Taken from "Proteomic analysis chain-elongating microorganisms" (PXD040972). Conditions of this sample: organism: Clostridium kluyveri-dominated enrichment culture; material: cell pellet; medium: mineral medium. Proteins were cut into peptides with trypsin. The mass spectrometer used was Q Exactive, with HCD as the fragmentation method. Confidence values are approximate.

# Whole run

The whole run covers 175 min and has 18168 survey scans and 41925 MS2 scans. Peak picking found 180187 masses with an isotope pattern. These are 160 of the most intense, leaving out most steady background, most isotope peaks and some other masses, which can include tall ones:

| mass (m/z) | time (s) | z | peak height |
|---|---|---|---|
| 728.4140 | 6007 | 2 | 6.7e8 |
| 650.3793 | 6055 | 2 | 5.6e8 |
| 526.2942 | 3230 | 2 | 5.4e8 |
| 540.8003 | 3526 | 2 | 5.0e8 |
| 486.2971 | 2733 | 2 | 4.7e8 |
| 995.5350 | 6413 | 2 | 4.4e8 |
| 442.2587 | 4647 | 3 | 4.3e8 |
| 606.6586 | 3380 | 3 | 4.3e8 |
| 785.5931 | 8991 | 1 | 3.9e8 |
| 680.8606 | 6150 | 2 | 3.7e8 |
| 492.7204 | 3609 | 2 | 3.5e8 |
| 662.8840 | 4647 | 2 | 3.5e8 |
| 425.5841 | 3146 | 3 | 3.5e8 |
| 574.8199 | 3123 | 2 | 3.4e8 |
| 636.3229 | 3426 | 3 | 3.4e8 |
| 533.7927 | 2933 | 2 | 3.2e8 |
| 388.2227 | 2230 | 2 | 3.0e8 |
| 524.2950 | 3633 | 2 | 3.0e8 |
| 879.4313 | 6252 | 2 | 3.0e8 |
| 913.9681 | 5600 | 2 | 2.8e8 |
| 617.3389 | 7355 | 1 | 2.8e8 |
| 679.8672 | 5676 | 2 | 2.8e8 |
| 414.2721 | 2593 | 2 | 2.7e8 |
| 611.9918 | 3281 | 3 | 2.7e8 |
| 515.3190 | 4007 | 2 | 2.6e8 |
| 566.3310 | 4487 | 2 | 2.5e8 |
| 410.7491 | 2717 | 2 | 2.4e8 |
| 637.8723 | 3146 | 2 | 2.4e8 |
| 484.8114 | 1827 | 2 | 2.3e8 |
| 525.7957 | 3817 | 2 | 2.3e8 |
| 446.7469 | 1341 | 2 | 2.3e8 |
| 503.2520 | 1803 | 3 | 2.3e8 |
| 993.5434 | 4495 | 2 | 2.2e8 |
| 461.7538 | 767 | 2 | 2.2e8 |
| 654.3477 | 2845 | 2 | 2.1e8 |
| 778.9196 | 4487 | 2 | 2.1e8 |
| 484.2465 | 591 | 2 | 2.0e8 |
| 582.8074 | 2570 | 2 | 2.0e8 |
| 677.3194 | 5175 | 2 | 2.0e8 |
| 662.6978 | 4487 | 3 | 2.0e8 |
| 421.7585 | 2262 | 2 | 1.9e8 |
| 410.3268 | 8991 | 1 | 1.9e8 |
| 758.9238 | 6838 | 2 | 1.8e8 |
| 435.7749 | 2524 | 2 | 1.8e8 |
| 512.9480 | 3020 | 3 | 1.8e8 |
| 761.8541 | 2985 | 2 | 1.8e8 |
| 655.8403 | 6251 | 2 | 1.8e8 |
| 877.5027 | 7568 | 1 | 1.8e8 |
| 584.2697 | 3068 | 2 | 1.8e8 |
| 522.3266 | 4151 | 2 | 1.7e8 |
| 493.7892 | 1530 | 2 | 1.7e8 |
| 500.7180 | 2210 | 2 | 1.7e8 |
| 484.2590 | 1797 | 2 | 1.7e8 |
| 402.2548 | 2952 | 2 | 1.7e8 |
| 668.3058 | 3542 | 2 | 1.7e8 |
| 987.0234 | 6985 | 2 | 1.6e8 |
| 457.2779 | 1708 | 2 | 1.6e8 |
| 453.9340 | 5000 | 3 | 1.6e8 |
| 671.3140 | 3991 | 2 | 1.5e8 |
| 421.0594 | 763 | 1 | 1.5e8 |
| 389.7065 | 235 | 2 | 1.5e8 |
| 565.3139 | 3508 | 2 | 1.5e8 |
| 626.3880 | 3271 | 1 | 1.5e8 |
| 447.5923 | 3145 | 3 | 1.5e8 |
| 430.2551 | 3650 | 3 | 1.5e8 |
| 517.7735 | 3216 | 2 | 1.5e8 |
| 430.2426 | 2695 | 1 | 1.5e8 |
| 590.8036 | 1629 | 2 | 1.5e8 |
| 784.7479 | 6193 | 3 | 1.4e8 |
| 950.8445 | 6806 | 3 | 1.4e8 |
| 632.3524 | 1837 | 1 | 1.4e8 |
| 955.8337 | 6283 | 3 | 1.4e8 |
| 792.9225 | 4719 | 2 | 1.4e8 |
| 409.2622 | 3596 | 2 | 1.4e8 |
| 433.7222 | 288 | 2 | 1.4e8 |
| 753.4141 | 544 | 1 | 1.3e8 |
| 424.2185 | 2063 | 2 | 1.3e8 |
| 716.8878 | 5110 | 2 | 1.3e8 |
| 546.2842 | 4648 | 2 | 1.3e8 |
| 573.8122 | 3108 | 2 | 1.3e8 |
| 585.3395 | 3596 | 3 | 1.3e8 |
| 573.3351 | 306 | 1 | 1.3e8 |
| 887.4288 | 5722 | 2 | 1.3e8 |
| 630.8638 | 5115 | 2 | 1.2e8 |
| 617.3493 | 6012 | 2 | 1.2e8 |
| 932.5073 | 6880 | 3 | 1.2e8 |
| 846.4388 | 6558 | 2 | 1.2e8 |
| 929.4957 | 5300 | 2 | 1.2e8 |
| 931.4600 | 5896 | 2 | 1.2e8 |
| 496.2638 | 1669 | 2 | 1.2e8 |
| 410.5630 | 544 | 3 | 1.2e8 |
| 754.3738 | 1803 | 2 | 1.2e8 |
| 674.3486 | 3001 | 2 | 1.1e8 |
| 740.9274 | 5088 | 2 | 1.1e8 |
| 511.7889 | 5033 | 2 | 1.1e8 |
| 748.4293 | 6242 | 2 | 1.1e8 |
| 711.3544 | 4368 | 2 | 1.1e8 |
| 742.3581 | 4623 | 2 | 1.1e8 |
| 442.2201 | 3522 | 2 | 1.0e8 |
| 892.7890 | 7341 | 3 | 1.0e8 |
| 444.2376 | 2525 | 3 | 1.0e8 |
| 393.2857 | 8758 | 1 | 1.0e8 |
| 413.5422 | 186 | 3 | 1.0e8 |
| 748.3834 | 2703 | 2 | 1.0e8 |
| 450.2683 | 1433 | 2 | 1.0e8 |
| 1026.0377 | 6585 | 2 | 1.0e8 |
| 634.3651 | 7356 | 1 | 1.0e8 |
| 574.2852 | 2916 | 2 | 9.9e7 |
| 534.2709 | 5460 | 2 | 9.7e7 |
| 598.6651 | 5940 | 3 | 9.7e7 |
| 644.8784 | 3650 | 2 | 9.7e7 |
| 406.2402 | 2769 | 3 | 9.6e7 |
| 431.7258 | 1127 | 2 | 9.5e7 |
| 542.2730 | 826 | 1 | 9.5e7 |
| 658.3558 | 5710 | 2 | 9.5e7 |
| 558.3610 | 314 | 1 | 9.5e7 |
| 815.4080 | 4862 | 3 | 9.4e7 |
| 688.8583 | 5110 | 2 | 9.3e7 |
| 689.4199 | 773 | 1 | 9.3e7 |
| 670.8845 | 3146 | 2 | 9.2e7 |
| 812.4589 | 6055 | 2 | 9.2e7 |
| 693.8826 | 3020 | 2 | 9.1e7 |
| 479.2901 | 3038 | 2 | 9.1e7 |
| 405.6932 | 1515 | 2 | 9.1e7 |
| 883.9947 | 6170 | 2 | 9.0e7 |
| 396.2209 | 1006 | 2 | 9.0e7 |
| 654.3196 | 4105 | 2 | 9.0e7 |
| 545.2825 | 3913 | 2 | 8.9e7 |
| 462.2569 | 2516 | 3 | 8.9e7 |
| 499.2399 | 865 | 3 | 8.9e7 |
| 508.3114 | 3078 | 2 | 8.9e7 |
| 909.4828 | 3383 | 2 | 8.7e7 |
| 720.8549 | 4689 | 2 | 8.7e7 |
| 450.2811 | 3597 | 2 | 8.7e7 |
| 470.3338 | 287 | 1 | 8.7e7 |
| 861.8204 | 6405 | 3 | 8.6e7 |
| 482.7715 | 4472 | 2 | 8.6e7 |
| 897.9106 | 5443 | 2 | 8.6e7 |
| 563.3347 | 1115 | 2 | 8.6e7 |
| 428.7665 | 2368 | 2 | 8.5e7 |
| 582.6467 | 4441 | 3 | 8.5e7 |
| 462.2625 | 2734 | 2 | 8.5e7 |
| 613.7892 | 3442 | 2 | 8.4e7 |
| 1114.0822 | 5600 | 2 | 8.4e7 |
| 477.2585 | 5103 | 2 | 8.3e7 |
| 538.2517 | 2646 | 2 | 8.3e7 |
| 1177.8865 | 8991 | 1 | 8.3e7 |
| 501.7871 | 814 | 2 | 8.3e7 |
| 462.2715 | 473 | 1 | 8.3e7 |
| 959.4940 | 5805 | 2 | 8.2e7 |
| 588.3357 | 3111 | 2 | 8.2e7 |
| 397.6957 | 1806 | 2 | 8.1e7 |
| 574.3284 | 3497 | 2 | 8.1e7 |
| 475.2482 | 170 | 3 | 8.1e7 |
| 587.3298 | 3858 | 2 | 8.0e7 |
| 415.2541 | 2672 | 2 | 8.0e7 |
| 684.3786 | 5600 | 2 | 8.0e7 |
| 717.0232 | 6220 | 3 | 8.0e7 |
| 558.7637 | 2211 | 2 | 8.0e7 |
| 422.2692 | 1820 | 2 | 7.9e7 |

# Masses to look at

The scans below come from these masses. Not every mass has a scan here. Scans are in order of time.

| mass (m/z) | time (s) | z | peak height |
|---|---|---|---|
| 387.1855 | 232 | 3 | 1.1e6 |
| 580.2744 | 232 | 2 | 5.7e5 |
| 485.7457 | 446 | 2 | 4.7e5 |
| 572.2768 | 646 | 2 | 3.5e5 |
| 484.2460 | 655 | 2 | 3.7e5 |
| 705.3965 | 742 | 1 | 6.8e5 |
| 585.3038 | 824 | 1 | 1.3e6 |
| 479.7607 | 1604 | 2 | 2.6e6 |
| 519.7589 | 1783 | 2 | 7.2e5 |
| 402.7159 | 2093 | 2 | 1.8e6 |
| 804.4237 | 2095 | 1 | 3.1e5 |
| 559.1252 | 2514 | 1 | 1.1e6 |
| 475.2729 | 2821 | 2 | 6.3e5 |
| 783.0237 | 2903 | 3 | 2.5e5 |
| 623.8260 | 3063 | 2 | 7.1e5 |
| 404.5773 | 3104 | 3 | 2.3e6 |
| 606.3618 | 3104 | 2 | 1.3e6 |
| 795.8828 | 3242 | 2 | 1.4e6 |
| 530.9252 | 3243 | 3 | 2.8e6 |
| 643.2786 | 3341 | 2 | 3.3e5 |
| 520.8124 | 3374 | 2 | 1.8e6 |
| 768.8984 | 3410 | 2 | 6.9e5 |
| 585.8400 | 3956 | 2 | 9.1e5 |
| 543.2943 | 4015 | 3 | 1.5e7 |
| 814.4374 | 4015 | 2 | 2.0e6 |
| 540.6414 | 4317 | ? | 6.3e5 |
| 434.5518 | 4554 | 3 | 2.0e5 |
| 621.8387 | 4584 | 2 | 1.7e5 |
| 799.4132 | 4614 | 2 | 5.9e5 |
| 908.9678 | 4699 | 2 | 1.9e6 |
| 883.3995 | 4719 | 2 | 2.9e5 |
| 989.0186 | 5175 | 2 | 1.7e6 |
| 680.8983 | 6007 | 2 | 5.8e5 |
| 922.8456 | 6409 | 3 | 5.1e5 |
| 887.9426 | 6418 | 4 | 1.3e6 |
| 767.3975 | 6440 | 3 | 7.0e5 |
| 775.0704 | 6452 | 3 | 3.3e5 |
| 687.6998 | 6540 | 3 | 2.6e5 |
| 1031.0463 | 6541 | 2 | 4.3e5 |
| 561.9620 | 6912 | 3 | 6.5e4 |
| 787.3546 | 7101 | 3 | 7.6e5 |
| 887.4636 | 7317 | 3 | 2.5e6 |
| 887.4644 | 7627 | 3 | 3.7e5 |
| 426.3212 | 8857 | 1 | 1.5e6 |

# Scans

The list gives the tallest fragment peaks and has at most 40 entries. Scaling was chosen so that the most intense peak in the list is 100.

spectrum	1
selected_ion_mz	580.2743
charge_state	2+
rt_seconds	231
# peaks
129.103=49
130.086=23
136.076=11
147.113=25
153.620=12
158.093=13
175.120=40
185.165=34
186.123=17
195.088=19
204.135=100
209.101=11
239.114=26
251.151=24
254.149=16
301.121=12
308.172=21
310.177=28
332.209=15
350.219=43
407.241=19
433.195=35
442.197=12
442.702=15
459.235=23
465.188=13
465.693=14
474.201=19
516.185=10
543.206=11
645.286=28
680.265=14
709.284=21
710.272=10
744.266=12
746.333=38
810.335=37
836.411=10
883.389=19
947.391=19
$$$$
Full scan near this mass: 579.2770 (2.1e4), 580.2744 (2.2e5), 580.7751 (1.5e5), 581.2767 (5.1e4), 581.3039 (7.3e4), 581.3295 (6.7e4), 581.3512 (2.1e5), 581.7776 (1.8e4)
Matches:
#1 VLHTGEM[Oxidation]GDGK (confidence 0.99)
Fragment matches: 129.103 is y(1)-H2O, 130.086 is y(1)-NH3, 147.113 is y(1), 185.165 is a(2), 186.123 is y(2)-H2O, 204.135 is y(2), 332.209 is b(3)-H2O, 350.219 is b(3), 442.197 is y(9)-CH4SO^2, 465.188 is y(9)-H2O^2, 465.693 is y(9)-H2O^2 13C, 474.201 is y(9)^2, 645.286 is y(7)-CH4SO, 709.284 is y(7), 746.333 is y(8)-CH4SO, 810.335 is y(8), 883.389 is y(9)-CH4SO, 947.391 is y(9)

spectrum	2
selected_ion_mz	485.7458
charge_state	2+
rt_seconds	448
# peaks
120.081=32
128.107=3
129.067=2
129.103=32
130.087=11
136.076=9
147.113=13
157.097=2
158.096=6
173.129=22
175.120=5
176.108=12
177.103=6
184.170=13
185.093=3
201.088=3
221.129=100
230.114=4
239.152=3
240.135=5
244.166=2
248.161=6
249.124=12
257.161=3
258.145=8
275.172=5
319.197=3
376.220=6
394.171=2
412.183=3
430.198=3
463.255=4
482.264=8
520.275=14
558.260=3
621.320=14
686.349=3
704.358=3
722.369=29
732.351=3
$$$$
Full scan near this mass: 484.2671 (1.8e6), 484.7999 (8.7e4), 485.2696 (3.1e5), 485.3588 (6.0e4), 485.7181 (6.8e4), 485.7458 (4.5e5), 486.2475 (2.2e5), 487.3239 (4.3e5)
Matches:
#1 TFTTGSTQK (confidence 0.99)
Fragment matches: 120.081 is imm(F), 129.103 is y(1)-H2O, 130.087 is y(1)-NH3, 147.113 is y(1), 221.129 is a(2), 230.114 is int TQ, 249.124 is b(2), 257.161 is y(2)-H2O, 258.145 is y(2)-NH3, 275.172 is y(2), 376.220 is y(3), 463.255 is y(4), 520.275 is y(5), 621.320 is y(6), 704.358 is y(7)-H2O, 722.369 is y(7)

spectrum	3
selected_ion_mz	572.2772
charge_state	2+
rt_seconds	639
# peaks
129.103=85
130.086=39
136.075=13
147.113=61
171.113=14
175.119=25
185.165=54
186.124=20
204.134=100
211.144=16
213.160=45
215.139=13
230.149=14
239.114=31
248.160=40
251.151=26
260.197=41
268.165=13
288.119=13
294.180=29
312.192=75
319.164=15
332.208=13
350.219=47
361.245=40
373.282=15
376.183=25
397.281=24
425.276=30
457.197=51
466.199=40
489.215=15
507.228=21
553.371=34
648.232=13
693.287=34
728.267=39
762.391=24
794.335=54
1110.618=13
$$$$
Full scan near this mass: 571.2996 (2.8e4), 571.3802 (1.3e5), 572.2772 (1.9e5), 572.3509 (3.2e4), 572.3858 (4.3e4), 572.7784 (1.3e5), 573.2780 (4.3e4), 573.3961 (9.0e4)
Against scan 1, the neutral mass is about 15.99 Da lighter. The peaks in common include that scan's b(3), y(1) and y(2). Shifted by that mass, divided by the ion's charge: scan 1's y(7) to 693.287, y(8) to 794.335, y(9)^2 to 466.199.
Matches:
#1 VLHTGEMGDGK (confidence 0.99)
Fragment matches: 129.103 is y(1)-H2O, 130.086 is y(1)-NH3, 147.113 is y(1), 185.165 is a(2), 186.124 is y(2)-H2O, 204.134 is y(2), 213.160 is b(2), 239.114 is int HT, 251.151 is int LH, 288.119 is int TGE, 319.164 is y(3), 332.208 is b(3)-H2O, 350.219 is b(3), 376.183 is y(4), 457.197 is y(9)-H2O^2, 466.199 is y(9)^2, 489.215 is y(5)-H2O, 507.228 is y(5), 693.287 is y(7), 794.335 is y(8)

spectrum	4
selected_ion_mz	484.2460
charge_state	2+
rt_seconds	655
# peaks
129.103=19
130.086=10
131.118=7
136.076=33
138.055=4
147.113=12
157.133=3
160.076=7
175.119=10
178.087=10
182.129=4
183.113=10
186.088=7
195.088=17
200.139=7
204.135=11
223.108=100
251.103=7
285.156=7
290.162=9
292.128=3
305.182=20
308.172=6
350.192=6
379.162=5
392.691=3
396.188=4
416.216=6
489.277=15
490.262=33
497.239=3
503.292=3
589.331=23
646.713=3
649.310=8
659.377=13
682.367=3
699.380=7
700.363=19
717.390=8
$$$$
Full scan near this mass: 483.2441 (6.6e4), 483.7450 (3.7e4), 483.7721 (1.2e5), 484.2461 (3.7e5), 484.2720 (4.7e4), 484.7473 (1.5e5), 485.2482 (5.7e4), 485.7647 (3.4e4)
Matches:
#1 SYQVGQTGK (confidence 0.99)
Fragment matches: 129.103 is y(1)-H2O, 130.086 is y(1)-NH3, 136.076 is imm(Y), 147.113 is y(1), 186.088 is int GQ, 204.135 is y(2), 223.108 is a(2), 251.103 is b(2), 285.156 is int QVG, 292.128 is int YQ, 305.182 is y(3), 350.192 is y(7)-H2O^2, 379.162 is b(3), 416.216 is y(4)-NH3, 490.262 is y(5), 589.331 is y(6), 699.380 is y(7)-H2O, 700.363 is y(7)-NH3, 717.390 is y(7)

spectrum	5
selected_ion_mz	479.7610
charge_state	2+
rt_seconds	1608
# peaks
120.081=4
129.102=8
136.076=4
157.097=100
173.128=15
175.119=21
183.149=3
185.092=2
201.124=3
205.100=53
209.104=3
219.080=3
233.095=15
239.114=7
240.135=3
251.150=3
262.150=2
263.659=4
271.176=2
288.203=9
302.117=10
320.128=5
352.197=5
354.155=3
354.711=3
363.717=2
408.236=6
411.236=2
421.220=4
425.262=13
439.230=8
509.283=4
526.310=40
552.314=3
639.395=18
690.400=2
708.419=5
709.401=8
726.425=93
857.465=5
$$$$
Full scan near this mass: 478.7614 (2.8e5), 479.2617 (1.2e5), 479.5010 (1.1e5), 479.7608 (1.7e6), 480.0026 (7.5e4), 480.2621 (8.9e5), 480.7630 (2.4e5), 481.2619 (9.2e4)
Matches:
#1 TMSITHIR (confidence 0.99)
Fragment matches: 173.128 is int SI-CO, 175.119 is y(1), 201.124 is int SI, 205.100 is a(2), 219.080 is int MS, 233.095 is b(2), 239.114 is int TH, 251.150 is int HI, 263.659 is y(4)^2, 271.176 is y(2)-NH3, 288.203 is y(2), 302.117 is b(3)-H2O, 320.128 is b(3), 352.197 is int ITH, 354.711 is y(6)-H2O^2, 363.717 is y(6)^2, 408.236 is y(3)-NH3, 425.262 is y(3), 439.230 is int SITH, 509.283 is y(4)-NH3, 526.310 is y(4), 639.395 is y(5), 708.419 is y(6)-H2O, 709.401 is y(6)-NH3, 726.425 is y(6), 857.465 is y(7)

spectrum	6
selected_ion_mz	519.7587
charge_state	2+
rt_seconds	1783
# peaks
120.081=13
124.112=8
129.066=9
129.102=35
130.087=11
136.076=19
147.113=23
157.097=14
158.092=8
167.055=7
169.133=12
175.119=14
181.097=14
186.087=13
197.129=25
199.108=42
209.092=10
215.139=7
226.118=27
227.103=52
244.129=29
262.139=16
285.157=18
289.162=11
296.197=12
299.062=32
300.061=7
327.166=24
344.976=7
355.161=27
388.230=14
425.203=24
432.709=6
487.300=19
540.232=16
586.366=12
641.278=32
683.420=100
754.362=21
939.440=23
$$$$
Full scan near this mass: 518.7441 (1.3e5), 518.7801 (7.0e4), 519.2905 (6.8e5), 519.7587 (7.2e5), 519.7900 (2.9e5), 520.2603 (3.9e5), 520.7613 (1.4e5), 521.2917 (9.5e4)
Matches:
#1 VGQITDYDK (confidence 0.99)
Fragment matches: 129.102 is a(2), 130.087 is y(1)-NH3, 136.076 is imm(Y), 147.113 is y(1), 157.097 is b(2), 244.129 is y(2)-H2O, 262.139 is y(2), 285.157 is b(3), 425.203 is y(3), 432.709 is y(7)-H2O^2, 540.232 is y(4), 641.278 is y(5), 754.362 is y(6), 939.440 is y(8)

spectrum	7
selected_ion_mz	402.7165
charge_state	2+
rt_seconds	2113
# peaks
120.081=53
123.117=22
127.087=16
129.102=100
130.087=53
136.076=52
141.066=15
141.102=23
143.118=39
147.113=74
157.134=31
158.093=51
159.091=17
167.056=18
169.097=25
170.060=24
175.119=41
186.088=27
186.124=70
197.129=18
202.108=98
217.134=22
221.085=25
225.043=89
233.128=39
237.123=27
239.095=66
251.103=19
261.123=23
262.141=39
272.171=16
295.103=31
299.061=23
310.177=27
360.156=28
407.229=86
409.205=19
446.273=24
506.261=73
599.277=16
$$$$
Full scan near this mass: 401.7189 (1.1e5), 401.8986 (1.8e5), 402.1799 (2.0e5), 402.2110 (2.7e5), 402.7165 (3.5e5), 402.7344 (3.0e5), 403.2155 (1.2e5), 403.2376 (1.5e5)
Matches:
#1 NAIPFDK (confidence 0.98)
Fragment matches: 120.081 is imm(F), 129.102 is y(1)-H2O, 130.087 is y(1)-NH3, 147.113 is y(1), 158.093 is a(2), 186.088 is b(2), 262.141 is y(2), 310.177 is y(5)^2, 360.156 is int PFD, 409.205 is y(3), 506.261 is y(4)

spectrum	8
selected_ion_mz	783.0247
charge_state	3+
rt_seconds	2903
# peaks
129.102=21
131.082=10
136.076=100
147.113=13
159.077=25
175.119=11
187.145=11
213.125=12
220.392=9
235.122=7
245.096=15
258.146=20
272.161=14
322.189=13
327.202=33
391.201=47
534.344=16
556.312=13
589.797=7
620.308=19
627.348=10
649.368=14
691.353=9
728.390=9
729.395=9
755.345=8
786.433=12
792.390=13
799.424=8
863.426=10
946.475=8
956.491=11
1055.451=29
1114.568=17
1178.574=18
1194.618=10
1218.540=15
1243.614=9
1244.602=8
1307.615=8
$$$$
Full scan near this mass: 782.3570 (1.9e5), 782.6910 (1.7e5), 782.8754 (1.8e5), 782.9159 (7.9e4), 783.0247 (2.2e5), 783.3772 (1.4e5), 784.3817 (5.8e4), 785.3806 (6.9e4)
Matches:
#1 YGENPHQSAAYYTATAGTAPM[Oxidation]K isolated at M+2 (confidence 0.90)
Fragment matches: 129.102 is y(1)-H2O, 131.082 is int SA-CO, 136.076 is imm(Y), 147.113 is y(1), 159.077 is int SA, 245.096 is int PM[Oxidation], 327.202 is y(3)-CH4SO, 391.201 is y(3), 556.312 is y(6)-CH4SO, 620.308 is y(6), 627.348 is y(7)-CH4SO, 691.353 is y(7), 728.390 is y(8)-CH4SO, 729.395 is y(8)-CH4SO 13C, 792.390 is y(8), 863.426 is y(9), 946.475 is y(10)-H2O, 1055.451 is b(10), 1218.540 is b(11)

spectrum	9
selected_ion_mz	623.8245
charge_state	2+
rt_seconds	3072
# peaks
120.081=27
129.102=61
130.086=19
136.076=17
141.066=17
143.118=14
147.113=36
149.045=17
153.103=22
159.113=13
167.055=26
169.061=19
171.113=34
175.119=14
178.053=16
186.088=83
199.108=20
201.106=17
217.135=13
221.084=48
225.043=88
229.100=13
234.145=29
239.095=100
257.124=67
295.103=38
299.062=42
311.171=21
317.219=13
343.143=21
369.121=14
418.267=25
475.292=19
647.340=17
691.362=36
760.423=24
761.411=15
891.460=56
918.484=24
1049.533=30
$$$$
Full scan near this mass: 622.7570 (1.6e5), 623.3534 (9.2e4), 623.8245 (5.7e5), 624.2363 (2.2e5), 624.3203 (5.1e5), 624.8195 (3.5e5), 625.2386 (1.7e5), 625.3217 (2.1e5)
Matches:
#1 ANAVMLNDTGIK (confidence 0.99)
Fragment matches: 129.102 is y(1)-H2O, 130.086 is y(1)-NH3, 147.113 is y(1), 169.061 is b(2)-NH3, 186.088 is b(2), 257.124 is b(3), 317.219 is y(3), 418.267 is y(4), 647.340 is y(6), 760.423 is y(7), 891.460 is y(8)

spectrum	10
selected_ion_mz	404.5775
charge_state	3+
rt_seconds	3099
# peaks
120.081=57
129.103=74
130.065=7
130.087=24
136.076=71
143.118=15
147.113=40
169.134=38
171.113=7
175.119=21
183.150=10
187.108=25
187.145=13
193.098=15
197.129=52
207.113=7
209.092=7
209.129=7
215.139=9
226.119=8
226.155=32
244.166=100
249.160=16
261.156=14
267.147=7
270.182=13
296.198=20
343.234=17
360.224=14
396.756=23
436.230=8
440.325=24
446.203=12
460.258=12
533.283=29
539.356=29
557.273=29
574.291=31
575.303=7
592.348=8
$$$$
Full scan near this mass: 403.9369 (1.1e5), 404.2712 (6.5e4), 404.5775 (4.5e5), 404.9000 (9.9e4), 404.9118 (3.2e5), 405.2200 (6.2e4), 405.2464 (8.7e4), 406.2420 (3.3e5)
Matches:
#1 KPSFNVPVVPK (confidence 0.99)
Fragment matches: 120.081 is imm(F), 129.103 is y(1)-H2O, 130.087 is y(1)-NH3, 147.113 is y(1), 169.134 is int VP-CO, 197.129 is int VP, 209.129 is b(2)-NH3, 226.155 is b(2), 244.166 is y(2), 270.182 is y(5)^2, 296.198 is int VPV, 343.234 is y(3), 446.203 is int PSFN, 460.258 is b(4), 539.356 is y(5), 557.273 is b(5)-NH3

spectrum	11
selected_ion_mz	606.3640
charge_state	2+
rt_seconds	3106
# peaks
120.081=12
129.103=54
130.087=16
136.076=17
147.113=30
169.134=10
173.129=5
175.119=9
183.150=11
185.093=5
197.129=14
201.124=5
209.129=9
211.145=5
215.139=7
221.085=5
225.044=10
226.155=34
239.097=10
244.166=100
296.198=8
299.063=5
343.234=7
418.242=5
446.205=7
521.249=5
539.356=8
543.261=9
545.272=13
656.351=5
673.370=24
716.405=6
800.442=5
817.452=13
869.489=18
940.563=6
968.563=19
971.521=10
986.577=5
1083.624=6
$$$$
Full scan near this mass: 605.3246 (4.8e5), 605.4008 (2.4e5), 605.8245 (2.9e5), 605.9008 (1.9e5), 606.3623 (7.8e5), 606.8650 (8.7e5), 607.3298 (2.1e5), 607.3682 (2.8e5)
Same neutral mass as scan 10, at another charge and at about the same time. Shared peaks include that scan's b(2), y(1), y(2), y(3) and y(5).
Matches:
#1 KPSFNVPVVPK (confidence 0.90)
Fragment matches: 120.081 is imm(F), 129.103 is y(1)-H2O, 130.087 is y(1)-NH3, 147.113 is y(1), 169.134 is int VP-CO, 185.093 is int PS, 197.129 is int VP, 209.129 is b(2)-NH3, 226.155 is b(2), 244.166 is y(2), 296.198 is int VPV, 343.234 is y(3), 446.205 is int PSFN, 539.356 is y(5), 545.272 is int PSFNV, 673.370 is b(6), 869.489 is b(8), 940.563 is a(9), 968.563 is b(9), 986.577 is y(9), 1083.624 is y(10)

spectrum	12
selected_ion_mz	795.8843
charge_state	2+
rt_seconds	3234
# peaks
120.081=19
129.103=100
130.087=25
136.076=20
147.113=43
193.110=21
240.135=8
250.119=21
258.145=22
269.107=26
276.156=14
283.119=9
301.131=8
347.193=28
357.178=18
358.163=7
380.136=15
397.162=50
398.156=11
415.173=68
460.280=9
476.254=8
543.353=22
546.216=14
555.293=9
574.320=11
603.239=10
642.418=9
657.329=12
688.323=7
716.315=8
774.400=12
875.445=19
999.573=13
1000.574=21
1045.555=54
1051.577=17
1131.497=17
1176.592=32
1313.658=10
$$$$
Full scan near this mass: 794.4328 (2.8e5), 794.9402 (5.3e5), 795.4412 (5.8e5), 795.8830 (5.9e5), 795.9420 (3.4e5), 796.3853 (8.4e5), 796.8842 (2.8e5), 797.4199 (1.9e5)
Matches:
#1 NYHMGITAENIAEK (confidence 0.99)
Fragment matches: 129.103 is y(1)-H2O, 130.087 is y(1)-NH3, 136.076 is imm(Y), 147.113 is y(1), 250.119 is a(2), 258.145 is y(2)-H2O, 269.107 is int HM, 276.156 is y(2), 301.131 is int YH, 347.193 is y(3), 357.178 is int ENI, 397.162 is b(3)-H2O, 415.173 is b(3), 460.280 is y(4), 546.216 is b(4), 574.320 is y(5), 603.239 is b(5), 657.329 is y(12)^2, 688.323 is a(6), 716.315 is b(6), 774.400 is y(7), 875.445 is y(8), 1045.555 is y(10), 1131.497 is b(10), 1176.592 is y(11), 1313.658 is y(12)

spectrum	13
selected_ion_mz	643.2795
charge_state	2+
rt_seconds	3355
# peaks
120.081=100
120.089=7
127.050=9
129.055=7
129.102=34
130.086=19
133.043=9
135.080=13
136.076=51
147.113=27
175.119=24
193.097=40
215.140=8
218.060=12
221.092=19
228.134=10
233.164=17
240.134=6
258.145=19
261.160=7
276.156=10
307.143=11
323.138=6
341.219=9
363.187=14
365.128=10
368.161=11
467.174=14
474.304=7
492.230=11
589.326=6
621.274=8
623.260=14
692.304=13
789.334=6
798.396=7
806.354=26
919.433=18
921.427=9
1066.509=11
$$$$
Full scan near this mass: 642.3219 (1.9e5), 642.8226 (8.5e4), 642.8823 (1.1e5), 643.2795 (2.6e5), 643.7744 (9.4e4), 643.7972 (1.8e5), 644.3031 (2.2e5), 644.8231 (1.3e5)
Matches:
#1 C[Carbamidomethyl]GFGQLGVC[Carbamidomethyl]C[Carbamidomethyl]K (confidence 0.99)
Fragment matches: 120.081 is imm(F), 129.102 is y(1)-H2O, 130.086 is y(1)-NH3, 133.043 is a(1), 147.113 is y(1), 218.060 is b(2), 307.143 is y(2), 365.128 is b(3), 467.174 is y(3), 623.260 is y(5), 921.427 is y(8)

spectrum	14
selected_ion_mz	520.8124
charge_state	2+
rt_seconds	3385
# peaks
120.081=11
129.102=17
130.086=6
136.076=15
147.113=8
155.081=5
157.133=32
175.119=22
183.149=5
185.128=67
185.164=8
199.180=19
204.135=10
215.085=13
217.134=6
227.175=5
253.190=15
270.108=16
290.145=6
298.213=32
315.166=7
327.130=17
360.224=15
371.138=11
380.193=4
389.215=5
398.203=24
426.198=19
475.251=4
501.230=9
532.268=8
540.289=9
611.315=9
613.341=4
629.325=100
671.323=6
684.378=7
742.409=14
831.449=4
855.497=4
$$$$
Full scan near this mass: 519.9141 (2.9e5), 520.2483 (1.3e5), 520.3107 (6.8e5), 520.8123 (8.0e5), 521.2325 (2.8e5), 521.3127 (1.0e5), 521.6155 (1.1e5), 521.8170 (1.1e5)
Matches:
#1 IAIIPGDGVGK isolated at M+1 (confidence 0.99)
Fragment matches: 129.102 is y(1)-H2O, 130.086 is y(1)-NH3, 147.113 is y(1), 155.081 is int PG, 157.133 is a(2), 185.128 is b(2), 199.180 is int II-CO, 204.135 is y(2), 227.175 is int II, 270.108 is int PGD, 298.213 is b(3), 315.166 is y(7)^2, 327.130 is int PGDG, 360.224 is y(4), 426.198 is int PGDGV, 475.251 is y(5), 532.268 is y(6), 611.315 is y(7)-H2O, 629.325 is y(7), 742.409 is y(8), 855.497 is y(9)

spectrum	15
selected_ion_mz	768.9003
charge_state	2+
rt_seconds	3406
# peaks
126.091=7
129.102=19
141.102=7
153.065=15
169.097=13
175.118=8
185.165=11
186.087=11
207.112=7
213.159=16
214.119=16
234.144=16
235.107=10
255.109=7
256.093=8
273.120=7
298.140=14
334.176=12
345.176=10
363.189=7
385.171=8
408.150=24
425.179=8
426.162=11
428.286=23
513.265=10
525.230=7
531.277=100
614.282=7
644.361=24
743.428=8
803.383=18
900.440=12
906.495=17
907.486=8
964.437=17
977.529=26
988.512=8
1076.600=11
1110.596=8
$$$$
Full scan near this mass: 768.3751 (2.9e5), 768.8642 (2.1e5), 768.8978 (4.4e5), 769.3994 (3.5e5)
Matches:
#1 QGSSTVAYVLPAESK (confidence 0.99)
Fragment matches: 129.102 is y(1)-H2O, 141.102 is int PA-CO, 169.097 is int PA, 185.165 is int VL-CO, 186.087 is b(2), 207.112 is int AY-CO, 213.159 is int VL, 234.144 is y(2), 235.107 is int AY, 255.109 is b(3)-H2O, 256.093 is b(3)-NH3, 273.120 is b(3), 298.140 is int PAE, 334.176 is int VAY, 345.176 is y(3)-H2O, 363.189 is y(3), 385.171 is int PAES, 513.265 is y(5)-H2O, 531.277 is y(5), 614.282 is b(7)-NH3, 644.361 is y(6), 743.428 is y(7), 906.495 is y(8), 977.529 is y(9), 988.512 is b(10)-H2O, 1076.600 is y(10)

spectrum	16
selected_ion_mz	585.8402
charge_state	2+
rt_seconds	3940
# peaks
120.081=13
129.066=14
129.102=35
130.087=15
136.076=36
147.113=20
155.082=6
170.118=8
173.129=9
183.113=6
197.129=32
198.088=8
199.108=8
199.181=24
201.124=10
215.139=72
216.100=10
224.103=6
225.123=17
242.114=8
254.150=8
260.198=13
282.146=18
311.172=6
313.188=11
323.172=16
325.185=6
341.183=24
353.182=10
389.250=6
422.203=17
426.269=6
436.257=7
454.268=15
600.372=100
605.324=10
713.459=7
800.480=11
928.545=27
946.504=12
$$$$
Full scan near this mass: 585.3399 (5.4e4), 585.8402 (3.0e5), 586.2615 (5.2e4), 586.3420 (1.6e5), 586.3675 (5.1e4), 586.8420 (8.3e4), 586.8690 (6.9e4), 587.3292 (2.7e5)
Matches:
#1 EIGASIPGSVIK (confidence 0.99)
Fragment matches: 129.066 is int GA, 129.102 is y(1)-H2O, 130.087 is y(1)-NH3, 147.113 is y(1), 155.082 is int PG, 173.129 is int SI-CO, 183.113 is int SI-H2O, 198.088 is int GAS-H2O, 201.124 is int SI, 215.139 is a(2), 216.100 is int GAS, 224.103 is int PGS-H2O, 225.123 is b(2)-H2O, 242.114 is int PGS, 260.198 is y(2), 282.146 is b(3)-H2O, 341.183 is int PGSV, 353.182 is b(4)-H2O, 454.268 is int PGSVI, 600.372 is y(6), 713.459 is y(7), 800.480 is y(8), 928.545 is y(10)

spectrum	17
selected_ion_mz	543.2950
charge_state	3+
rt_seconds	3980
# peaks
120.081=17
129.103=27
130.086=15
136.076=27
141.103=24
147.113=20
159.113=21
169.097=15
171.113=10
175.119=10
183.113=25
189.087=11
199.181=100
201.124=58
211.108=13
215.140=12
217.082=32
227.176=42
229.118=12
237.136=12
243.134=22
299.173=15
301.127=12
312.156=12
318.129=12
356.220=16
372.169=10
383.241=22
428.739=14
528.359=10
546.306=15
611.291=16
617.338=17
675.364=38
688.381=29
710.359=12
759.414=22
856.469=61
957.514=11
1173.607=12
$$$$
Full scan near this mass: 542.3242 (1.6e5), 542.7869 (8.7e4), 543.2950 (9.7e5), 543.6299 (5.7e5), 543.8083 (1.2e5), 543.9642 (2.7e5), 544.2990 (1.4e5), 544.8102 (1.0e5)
Matches:
#1 LLEVTDTPAAAYHVK (confidence 0.99)
Fragment matches: 129.103 is y(1)-H2O, 130.086 is y(1)-NH3, 136.076 is imm(Y), 141.103 is int PA-CO, 147.113 is y(1), 169.097 is int PA, 183.113 is int VT-H2O, 189.087 is int TD-CO, 199.181 is a(2), 201.124 is int VT, 211.108 is int EV-H2O, 215.140 is int LE-CO, 217.082 is int TD, 227.176 is b(2), 229.118 is int EV, 237.136 is int HV, 243.134 is int LE, 318.129 is int TDT, 356.220 is b(3), 372.169 is int AYH, 383.241 is y(3), 428.739 is y(8)^2, 546.306 is y(4), 611.291 is int PAAAYH, 617.338 is y(5), 688.381 is y(6), 759.414 is y(7), 856.469 is y(8), 957.514 is y(9), 1173.607 is y(11)

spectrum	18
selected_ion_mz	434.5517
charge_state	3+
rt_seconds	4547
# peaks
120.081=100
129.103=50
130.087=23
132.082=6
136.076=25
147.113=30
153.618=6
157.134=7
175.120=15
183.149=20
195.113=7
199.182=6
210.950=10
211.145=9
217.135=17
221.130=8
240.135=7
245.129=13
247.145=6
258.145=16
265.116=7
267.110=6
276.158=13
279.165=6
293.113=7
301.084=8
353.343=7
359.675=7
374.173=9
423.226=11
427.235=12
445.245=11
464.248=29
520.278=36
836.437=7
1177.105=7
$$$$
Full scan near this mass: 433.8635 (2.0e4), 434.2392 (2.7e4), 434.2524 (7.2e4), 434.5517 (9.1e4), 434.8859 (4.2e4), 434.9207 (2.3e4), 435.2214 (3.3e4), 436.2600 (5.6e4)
Matches:
#1 KVYEFDPFEK (confidence 0.90)
Fragment matches: 120.081 is imm(F), 129.103 is y(1)-H2O, 130.087 is y(1)-NH3, 136.076 is imm(Y), 147.113 is y(1), 211.145 is b(2)-NH3, 217.135 is int PF-CO, 245.129 is int PF, 258.145 is y(2)-H2O, 265.116 is int YE-CO, 276.158 is y(2), 293.113 is int YE, 374.173 is int PFE, 423.226 is y(3), 520.278 is b(4)

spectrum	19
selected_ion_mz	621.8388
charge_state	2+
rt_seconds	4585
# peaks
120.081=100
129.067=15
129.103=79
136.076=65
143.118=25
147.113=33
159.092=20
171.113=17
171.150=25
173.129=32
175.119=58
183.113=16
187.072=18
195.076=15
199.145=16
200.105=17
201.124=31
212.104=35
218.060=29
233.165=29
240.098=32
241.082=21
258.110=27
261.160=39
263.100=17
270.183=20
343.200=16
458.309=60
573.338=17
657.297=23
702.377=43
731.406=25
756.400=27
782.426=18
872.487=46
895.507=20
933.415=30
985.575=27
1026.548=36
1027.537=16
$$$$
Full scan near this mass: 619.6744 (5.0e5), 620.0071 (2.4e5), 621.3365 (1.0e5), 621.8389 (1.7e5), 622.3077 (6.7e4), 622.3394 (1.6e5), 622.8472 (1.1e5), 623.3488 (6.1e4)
Matches:
#1 QEIGIEDGLIR (confidence 0.95)
Fragment matches: 175.119 is y(1), 240.098 is b(2)-H2O, 241.082 is b(2)-NH3, 258.110 is b(2), 343.200 is a(3), 458.309 is y(4), 573.338 is y(5), 702.377 is y(6), 872.487 is y(8), 985.575 is y(9)

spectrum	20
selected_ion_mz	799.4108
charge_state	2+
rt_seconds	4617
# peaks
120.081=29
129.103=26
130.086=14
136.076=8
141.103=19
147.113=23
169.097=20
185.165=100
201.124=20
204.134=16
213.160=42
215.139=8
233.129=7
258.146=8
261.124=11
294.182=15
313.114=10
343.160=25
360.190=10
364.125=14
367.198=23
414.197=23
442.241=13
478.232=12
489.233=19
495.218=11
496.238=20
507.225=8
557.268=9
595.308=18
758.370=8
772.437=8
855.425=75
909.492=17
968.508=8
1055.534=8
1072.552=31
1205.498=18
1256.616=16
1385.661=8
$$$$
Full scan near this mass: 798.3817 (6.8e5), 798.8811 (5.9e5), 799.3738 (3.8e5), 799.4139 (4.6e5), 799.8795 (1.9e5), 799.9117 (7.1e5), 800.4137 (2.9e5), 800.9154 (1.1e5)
Matches:
#1 VIEGGSSLPYVEYGK (confidence 0.99)
Fragment matches: 129.103 is y(1)-H2O, 130.086 is y(1)-NH3, 136.076 is imm(Y), 147.113 is y(1), 185.165 is a(2), 201.124 is int SL, 204.134 is y(2), 213.160 is b(2), 233.129 is int PY-CO, 261.124 is int PY, 360.190 is int PYV, 367.198 is y(3), 478.232 is y(4)-H2O, 489.233 is int PYVE, 496.238 is y(4), 595.308 is y(5), 758.370 is y(6), 855.425 is y(7), 968.508 is y(8), 1055.534 is y(9), 1256.616 is y(12), 1385.661 is y(13)

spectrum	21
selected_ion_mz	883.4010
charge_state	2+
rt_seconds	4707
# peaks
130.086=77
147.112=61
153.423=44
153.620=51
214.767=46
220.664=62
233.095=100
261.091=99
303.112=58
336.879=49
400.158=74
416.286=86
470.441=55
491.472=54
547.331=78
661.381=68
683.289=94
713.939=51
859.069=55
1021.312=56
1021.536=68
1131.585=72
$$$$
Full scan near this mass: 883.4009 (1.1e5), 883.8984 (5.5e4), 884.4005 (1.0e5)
Matches:
#1 MEENMNNEINMGIVK (confidence 0.90)
Fragment matches: 130.086 is y(1)-NH3, 147.112 is y(1), 233.095 is a(2), 261.091 is b(2), 303.112 is int NMG, 416.286 is y(4), 547.331 is y(5), 661.381 is y(6), 1131.585 is y(10)

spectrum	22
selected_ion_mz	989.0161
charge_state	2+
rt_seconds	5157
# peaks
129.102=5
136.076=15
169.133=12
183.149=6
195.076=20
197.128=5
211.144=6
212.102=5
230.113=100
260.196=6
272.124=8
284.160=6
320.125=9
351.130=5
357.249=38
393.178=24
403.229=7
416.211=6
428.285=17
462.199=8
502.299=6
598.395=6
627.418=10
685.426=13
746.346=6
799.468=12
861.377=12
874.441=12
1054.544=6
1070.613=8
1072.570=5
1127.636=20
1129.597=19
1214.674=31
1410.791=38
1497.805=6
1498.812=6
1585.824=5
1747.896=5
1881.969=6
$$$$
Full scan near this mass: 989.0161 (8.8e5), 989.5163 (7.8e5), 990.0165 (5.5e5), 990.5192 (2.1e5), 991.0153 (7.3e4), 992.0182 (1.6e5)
Matches: unassigned

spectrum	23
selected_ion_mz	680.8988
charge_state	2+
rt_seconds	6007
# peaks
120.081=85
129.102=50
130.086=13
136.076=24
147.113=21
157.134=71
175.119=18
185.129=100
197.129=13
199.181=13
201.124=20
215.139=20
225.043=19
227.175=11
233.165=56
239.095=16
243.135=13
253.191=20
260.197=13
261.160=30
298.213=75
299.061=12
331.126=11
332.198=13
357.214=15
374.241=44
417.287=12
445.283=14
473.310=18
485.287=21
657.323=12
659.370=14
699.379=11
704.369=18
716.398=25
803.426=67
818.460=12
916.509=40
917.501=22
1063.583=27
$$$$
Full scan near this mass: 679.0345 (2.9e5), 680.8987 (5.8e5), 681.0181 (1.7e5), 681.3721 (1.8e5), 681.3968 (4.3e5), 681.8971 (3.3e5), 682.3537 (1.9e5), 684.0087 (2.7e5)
Matches:
#1 ALLFISGGEVNLK (confidence 0.90)
Fragment matches: 120.081 is imm(F), 129.102 is y(1)-H2O, 130.086 is y(1)-NH3, 147.113 is y(1), 157.134 is a(2), 185.129 is b(2), 199.181 is int LL-CO, 201.124 is int IS, 227.175 is int LL, 233.165 is int LF-CO, 260.197 is y(2), 261.160 is int LF, 298.213 is b(3), 331.126 is int SGGE, 357.214 is y(3)-NH3, 374.241 is y(3), 417.287 is a(4), 445.283 is b(4), 473.310 is y(4), 659.370 is y(6), 716.398 is y(7), 803.426 is y(8), 916.509 is y(9), 1063.583 is y(10)

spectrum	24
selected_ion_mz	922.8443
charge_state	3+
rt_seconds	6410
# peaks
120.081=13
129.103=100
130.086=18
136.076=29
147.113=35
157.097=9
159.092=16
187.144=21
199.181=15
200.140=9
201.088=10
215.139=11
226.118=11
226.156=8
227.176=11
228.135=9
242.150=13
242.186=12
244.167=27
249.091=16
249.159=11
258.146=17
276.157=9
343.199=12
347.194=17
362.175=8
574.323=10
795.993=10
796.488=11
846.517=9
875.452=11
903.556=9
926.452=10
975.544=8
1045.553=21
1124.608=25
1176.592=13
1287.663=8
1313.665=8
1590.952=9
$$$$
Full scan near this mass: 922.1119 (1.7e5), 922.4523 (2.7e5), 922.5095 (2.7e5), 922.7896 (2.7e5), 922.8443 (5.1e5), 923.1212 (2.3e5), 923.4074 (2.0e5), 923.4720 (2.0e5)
Matches:
#1 M[Oxidation]TIQDQEVITPQALINIRPVAASIK isolated at M+1 (confidence 0.55)
Fragment matches: 129.103 is y(1)-H2O, 130.086 is y(1)-NH3, 147.113 is y(1), 242.186 is y(2)-H2O, 249.091 is b(2), 362.175 is b(3), 795.993 is y(15)^2, 796.488 is y(15)^2 13C, 846.517 is y(16)^2, 1590.952 is y(15)

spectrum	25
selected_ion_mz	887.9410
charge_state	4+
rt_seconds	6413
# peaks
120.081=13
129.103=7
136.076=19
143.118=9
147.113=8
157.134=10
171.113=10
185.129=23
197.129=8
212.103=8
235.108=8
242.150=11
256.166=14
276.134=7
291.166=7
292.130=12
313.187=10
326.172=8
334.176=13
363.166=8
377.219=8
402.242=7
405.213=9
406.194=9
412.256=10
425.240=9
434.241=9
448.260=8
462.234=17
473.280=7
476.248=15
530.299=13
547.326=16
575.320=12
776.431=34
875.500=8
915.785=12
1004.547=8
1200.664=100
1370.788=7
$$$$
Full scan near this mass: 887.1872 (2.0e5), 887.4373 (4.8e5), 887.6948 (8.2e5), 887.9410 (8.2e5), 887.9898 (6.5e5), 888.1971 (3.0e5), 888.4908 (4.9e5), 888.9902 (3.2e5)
Matches:
#1 IAFN[Deamidated]ALPHIDVFLDNDYTKEEMKMVHETVK (confidence 0.25)
#2 IAFNALPHIDVFLDN[Deamidated]DYTKEEMKMVHETVK (confidence 0.20)
#3 QFSSVEQEAIEGIAQHHEKHNGTGYPNRLSGK (confidence 0.05)
Fragment matches (top candidate): 120.081 is imm(F), 129.103 is y(1)-H2O, 136.076 is imm(Y), 147.113 is y(1), 157.134 is a(2), 185.129 is b(2)

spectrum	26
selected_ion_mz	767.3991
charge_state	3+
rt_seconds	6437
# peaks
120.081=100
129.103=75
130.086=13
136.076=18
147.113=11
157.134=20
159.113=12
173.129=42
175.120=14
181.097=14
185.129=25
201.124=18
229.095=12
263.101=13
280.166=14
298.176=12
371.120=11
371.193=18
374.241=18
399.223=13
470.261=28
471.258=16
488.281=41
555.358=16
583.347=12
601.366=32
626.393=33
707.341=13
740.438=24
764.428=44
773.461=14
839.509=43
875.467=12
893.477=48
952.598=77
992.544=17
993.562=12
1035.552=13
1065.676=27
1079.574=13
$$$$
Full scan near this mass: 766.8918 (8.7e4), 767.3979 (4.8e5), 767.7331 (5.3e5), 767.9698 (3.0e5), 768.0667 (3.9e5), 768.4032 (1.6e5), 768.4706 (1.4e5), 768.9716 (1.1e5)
Matches:
#1 SIKPTVFFDEGSVEYLNNLK (confidence 0.99)
Fragment matches: 120.081 is imm(F), 129.103 is y(1)-H2O, 130.086 is y(1)-NH3, 136.076 is imm(Y), 147.113 is y(1), 173.129 is a(2), 201.124 is b(2), 229.095 is int NN, 263.101 is int FD, 280.166 is int PTV-H2O, 298.176 is int PTV, 374.241 is y(3), 471.258 is y(4)-NH3, 488.281 is y(4), 601.366 is y(5), 626.393 is b(6), 707.341 is int PTVFFD, 764.428 is y(6), 773.461 is b(7), 875.467 is y(7)-H2O, 893.477 is y(7), 992.544 is y(8), 1035.552 is b(9), 1079.574 is y(9)

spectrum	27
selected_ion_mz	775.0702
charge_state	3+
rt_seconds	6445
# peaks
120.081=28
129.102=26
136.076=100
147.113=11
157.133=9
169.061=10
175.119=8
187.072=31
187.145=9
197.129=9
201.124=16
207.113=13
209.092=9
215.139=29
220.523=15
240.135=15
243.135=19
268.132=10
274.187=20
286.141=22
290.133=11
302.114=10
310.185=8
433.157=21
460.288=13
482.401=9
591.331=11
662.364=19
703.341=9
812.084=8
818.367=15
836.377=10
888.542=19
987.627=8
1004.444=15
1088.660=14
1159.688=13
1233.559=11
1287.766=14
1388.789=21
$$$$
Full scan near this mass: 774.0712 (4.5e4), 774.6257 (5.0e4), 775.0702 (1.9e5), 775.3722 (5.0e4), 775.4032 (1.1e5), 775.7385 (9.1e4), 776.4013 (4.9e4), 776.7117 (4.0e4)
Matches:
#1 EGVYAGGDSVTGAATVILAMGAGKK (confidence 0.90)
Fragment matches: 129.102 is y(1)-H2O, 136.076 is imm(Y), 147.113 is y(1), 169.061 is b(2)-H2O, 187.072 is b(2), 201.124 is int VT, 268.132 is b(3)-H2O, 286.141 is b(3), 460.288 is y(5), 591.331 is y(6), 662.364 is y(7), 888.542 is y(9), 1088.660 is y(11), 1159.688 is y(12), 1287.766 is y(14), 1388.789 is y(15)

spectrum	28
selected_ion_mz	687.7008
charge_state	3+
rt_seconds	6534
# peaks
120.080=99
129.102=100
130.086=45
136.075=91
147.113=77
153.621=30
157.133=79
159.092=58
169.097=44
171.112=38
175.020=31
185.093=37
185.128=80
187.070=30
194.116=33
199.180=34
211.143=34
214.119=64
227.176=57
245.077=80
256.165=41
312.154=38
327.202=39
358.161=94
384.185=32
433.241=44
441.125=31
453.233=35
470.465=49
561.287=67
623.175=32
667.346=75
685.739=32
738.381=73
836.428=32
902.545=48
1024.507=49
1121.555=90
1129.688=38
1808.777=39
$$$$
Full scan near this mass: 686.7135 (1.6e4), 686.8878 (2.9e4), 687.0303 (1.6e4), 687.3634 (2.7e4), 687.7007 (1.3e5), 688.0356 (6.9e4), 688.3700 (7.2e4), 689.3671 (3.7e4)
Matches:
#1 EDLILAIATPSAQAAYNATK (confidence 0.90)
Fragment matches: 129.102 is y(1)-H2O, 130.086 is y(1)-NH3, 136.075 is imm(Y), 147.113 is y(1), 245.077 is b(2), 256.165 is int AIA, 358.161 is b(3), 433.241 is y(4), 453.233 is b(4)-H2O, 561.287 is y(11)^2, 667.346 is y(6), 738.381 is y(7), 1024.507 is y(10), 1121.555 is y(11)

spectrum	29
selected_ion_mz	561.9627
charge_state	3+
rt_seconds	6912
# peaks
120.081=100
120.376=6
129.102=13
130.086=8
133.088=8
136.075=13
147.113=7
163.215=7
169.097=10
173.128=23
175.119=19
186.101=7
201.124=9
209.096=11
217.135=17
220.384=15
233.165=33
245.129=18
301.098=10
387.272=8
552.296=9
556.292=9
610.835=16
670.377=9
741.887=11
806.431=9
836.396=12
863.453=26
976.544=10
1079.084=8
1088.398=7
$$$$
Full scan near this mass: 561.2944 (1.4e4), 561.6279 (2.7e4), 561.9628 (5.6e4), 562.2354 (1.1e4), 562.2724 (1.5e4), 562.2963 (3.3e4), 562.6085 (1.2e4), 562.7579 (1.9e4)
Matches:
#1 LFSDPFIGHLSFFR isolated at M+1 (confidence 0.90)
Fragment matches: 120.081 is imm(F), 173.128 is int LS-CO, 175.119 is y(1), 201.124 is int LS, 217.135 is int PF-CO, 233.165 is a(2), 245.129 is int PF, 552.296 is int PFIGH, 556.292 is y(4), 610.835 is y(10)^2, 806.431 is y(6), 863.453 is y(7), 976.544 is y(8)

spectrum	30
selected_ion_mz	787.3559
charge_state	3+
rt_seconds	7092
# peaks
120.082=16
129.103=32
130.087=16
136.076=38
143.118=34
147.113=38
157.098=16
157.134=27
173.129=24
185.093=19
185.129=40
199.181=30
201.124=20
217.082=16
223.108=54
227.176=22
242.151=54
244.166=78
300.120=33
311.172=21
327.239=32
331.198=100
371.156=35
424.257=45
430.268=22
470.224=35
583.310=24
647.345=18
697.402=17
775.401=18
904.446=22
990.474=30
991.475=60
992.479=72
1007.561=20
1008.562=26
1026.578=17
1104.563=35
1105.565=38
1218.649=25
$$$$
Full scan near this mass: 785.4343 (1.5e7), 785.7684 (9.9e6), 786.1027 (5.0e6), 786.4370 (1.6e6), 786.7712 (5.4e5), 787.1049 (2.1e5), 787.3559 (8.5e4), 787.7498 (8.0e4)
Matches:
#1 SYYDENFEETVEQILSEHK (confidence 0.60)
Fragment matches: 120.082 is imm(F), 129.103 is y(1)-H2O, 130.087 is y(1)-NH3, 136.076 is imm(Y), 147.113 is y(1), 223.108 is a(2), 583.310 is y(10)-H2O^2

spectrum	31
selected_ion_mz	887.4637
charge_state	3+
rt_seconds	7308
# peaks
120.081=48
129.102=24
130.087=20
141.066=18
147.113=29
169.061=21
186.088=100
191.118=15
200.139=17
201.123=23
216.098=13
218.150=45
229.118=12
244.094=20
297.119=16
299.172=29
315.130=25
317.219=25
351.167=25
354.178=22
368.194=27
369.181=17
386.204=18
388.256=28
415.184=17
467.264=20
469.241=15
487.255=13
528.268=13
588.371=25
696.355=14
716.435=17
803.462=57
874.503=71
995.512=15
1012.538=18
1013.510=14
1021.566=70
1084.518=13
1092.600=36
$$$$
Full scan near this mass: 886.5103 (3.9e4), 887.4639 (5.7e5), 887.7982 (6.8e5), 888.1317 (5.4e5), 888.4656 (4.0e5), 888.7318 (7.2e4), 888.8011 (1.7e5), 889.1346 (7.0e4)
Matches:
#1 ANLSVADLDLIEANEAFASQSLAVAK (confidence 0.99)
Fragment matches: 120.081 is imm(F), 129.102 is y(1)-H2O, 130.087 is y(1)-NH3, 147.113 is y(1), 169.061 is b(2)-NH3, 186.088 is b(2), 200.139 is y(2)-H2O, 201.123 is y(2)-NH3, 216.098 is int SQ, 218.150 is y(2), 229.118 is int DL, 244.094 is int NE, 297.119 is int EAN-H2O, 299.172 is b(3), 315.130 is int EAN, 317.219 is y(3), 368.194 is b(4)-H2O, 369.181 is b(4)-NH3, 386.204 is b(4), 388.256 is y(4), 415.184 is int ADLD, 467.264 is b(5)-H2O, 588.371 is y(6), 716.435 is y(7), 803.462 is y(8), 874.503 is y(9), 1012.538 is b(10), 1021.566 is y(10), 1092.600 is y(11)

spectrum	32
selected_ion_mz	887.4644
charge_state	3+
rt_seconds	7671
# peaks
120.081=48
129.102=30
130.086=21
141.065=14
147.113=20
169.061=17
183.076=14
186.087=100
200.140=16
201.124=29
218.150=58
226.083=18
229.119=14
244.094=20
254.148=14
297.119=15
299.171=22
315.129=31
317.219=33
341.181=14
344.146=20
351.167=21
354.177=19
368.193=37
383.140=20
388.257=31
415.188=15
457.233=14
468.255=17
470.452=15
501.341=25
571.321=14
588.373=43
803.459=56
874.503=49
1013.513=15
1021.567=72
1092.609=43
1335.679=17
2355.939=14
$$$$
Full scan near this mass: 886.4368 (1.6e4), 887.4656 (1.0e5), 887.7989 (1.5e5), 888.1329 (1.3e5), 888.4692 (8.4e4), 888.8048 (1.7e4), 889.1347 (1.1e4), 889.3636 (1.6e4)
Same precursor as scan 31, but 6 min later. Recurring here: scan 31's y(2), y(3), y(4), y(6), y(8), y(9), y(10) and y(11).
Matches:
#1 ANLSVADLDLIEANEAFASQSLAVAK (confidence 0.99)
Fragment matches: 120.081 is imm(F), 129.102 is y(1)-H2O, 130.086 is y(1)-NH3, 147.113 is y(1), 169.061 is b(2)-NH3, 186.087 is b(2), 200.140 is y(2)-H2O, 201.124 is y(2)-NH3, 218.150 is y(2), 226.083 is int NE-H2O, 229.119 is int DL, 244.094 is int NE, 297.119 is int EAN-H2O, 299.171 is b(3), 315.129 is int EAN, 317.219 is y(3), 344.146 is int DLD, 368.193 is b(4)-H2O, 388.257 is y(4), 457.233 is int DLDL, 501.341 is y(5), 588.373 is y(6), 803.459 is y(8), 874.503 is y(9), 1021.567 is y(10), 1092.609 is y(11), 1335.679 is y(13)

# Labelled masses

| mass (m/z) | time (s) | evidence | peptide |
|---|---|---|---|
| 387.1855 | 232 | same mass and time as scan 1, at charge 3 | VLHTGEM[Oxidation]GDGK |
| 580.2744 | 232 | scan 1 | VLHTGEM[Oxidation]GDGK |
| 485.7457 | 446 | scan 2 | TFTTGSTQK |
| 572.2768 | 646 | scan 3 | VLHTGEMGDGK |
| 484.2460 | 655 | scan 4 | SYQVGQTGK |
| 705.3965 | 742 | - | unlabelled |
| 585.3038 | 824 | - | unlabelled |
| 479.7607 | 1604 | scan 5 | TMSITHIR |
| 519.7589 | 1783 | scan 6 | VGQITDYDK |
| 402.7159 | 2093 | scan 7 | NAIPFDK |
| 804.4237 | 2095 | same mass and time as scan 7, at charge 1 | NAIPFDK |
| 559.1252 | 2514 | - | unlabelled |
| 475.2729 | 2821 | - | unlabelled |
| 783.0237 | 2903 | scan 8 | YGENPHQSAAYYTATAGTAPM[Oxidation]K isolated at M+2 |
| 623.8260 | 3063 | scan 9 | ANAVMLNDTGIK |
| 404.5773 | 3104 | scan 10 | KPSFNVPVVPK |
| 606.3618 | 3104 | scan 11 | KPSFNVPVVPK |
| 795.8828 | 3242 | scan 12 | NYHMGITAENIAEK |
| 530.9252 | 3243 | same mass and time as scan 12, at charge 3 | NYHMGITAENIAEK |
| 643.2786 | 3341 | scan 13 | C[Carbamidomethyl]GFGQLGVC[Carbamidomethyl]C[Carbamidomethyl]K |
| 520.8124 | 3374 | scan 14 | IAIIPGDGVGK isolated at M+1 |
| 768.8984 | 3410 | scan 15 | QGSSTVAYVLPAESK |
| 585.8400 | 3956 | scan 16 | EIGASIPGSVIK |
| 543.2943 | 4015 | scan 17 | LLEVTDTPAAAYHVK |
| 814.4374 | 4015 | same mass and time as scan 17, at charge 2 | LLEVTDTPAAAYHVK |
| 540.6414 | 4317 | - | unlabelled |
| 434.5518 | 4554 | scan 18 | KVYEFDPFEK |
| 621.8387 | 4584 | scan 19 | QEIGIEDGLIR |
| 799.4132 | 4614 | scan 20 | VIEGGSSLPYVEYGK |
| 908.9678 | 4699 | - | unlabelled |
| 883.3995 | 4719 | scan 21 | MEENMNNEINMGIVK |
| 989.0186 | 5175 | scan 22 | unlabelled |
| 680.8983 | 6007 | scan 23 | ALLFISGGEVNLK |
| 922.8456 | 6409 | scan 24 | M[Oxidation]TIQDQEVITPQALINIRPVAASIK isolated at M+1 (uncertain) |
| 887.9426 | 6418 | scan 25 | IAFN[Deamidated]ALPHIDVFLDNDYTKEEMKMVHETVK (only a guess) |
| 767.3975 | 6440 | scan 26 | SIKPTVFFDEGSVEYLNNLK |
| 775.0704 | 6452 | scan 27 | EGVYAGGDSVTGAATVILAMGAGKK |
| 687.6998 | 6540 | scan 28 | EDLILAIATPSAQAAYNATK |
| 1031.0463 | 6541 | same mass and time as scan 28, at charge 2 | EDLILAIATPSAQAAYNATK |
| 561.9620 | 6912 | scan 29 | LFSDPFIGHLSFFR isolated at M+1 |
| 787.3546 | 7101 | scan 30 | SYYDENFEETVEQILSEHK (uncertain) |
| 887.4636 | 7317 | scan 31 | ANLSVADLDLIEANEAFASQSLAVAK |
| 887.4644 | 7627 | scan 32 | ANLSVADLDLIEANEAFASQSLAVAK |
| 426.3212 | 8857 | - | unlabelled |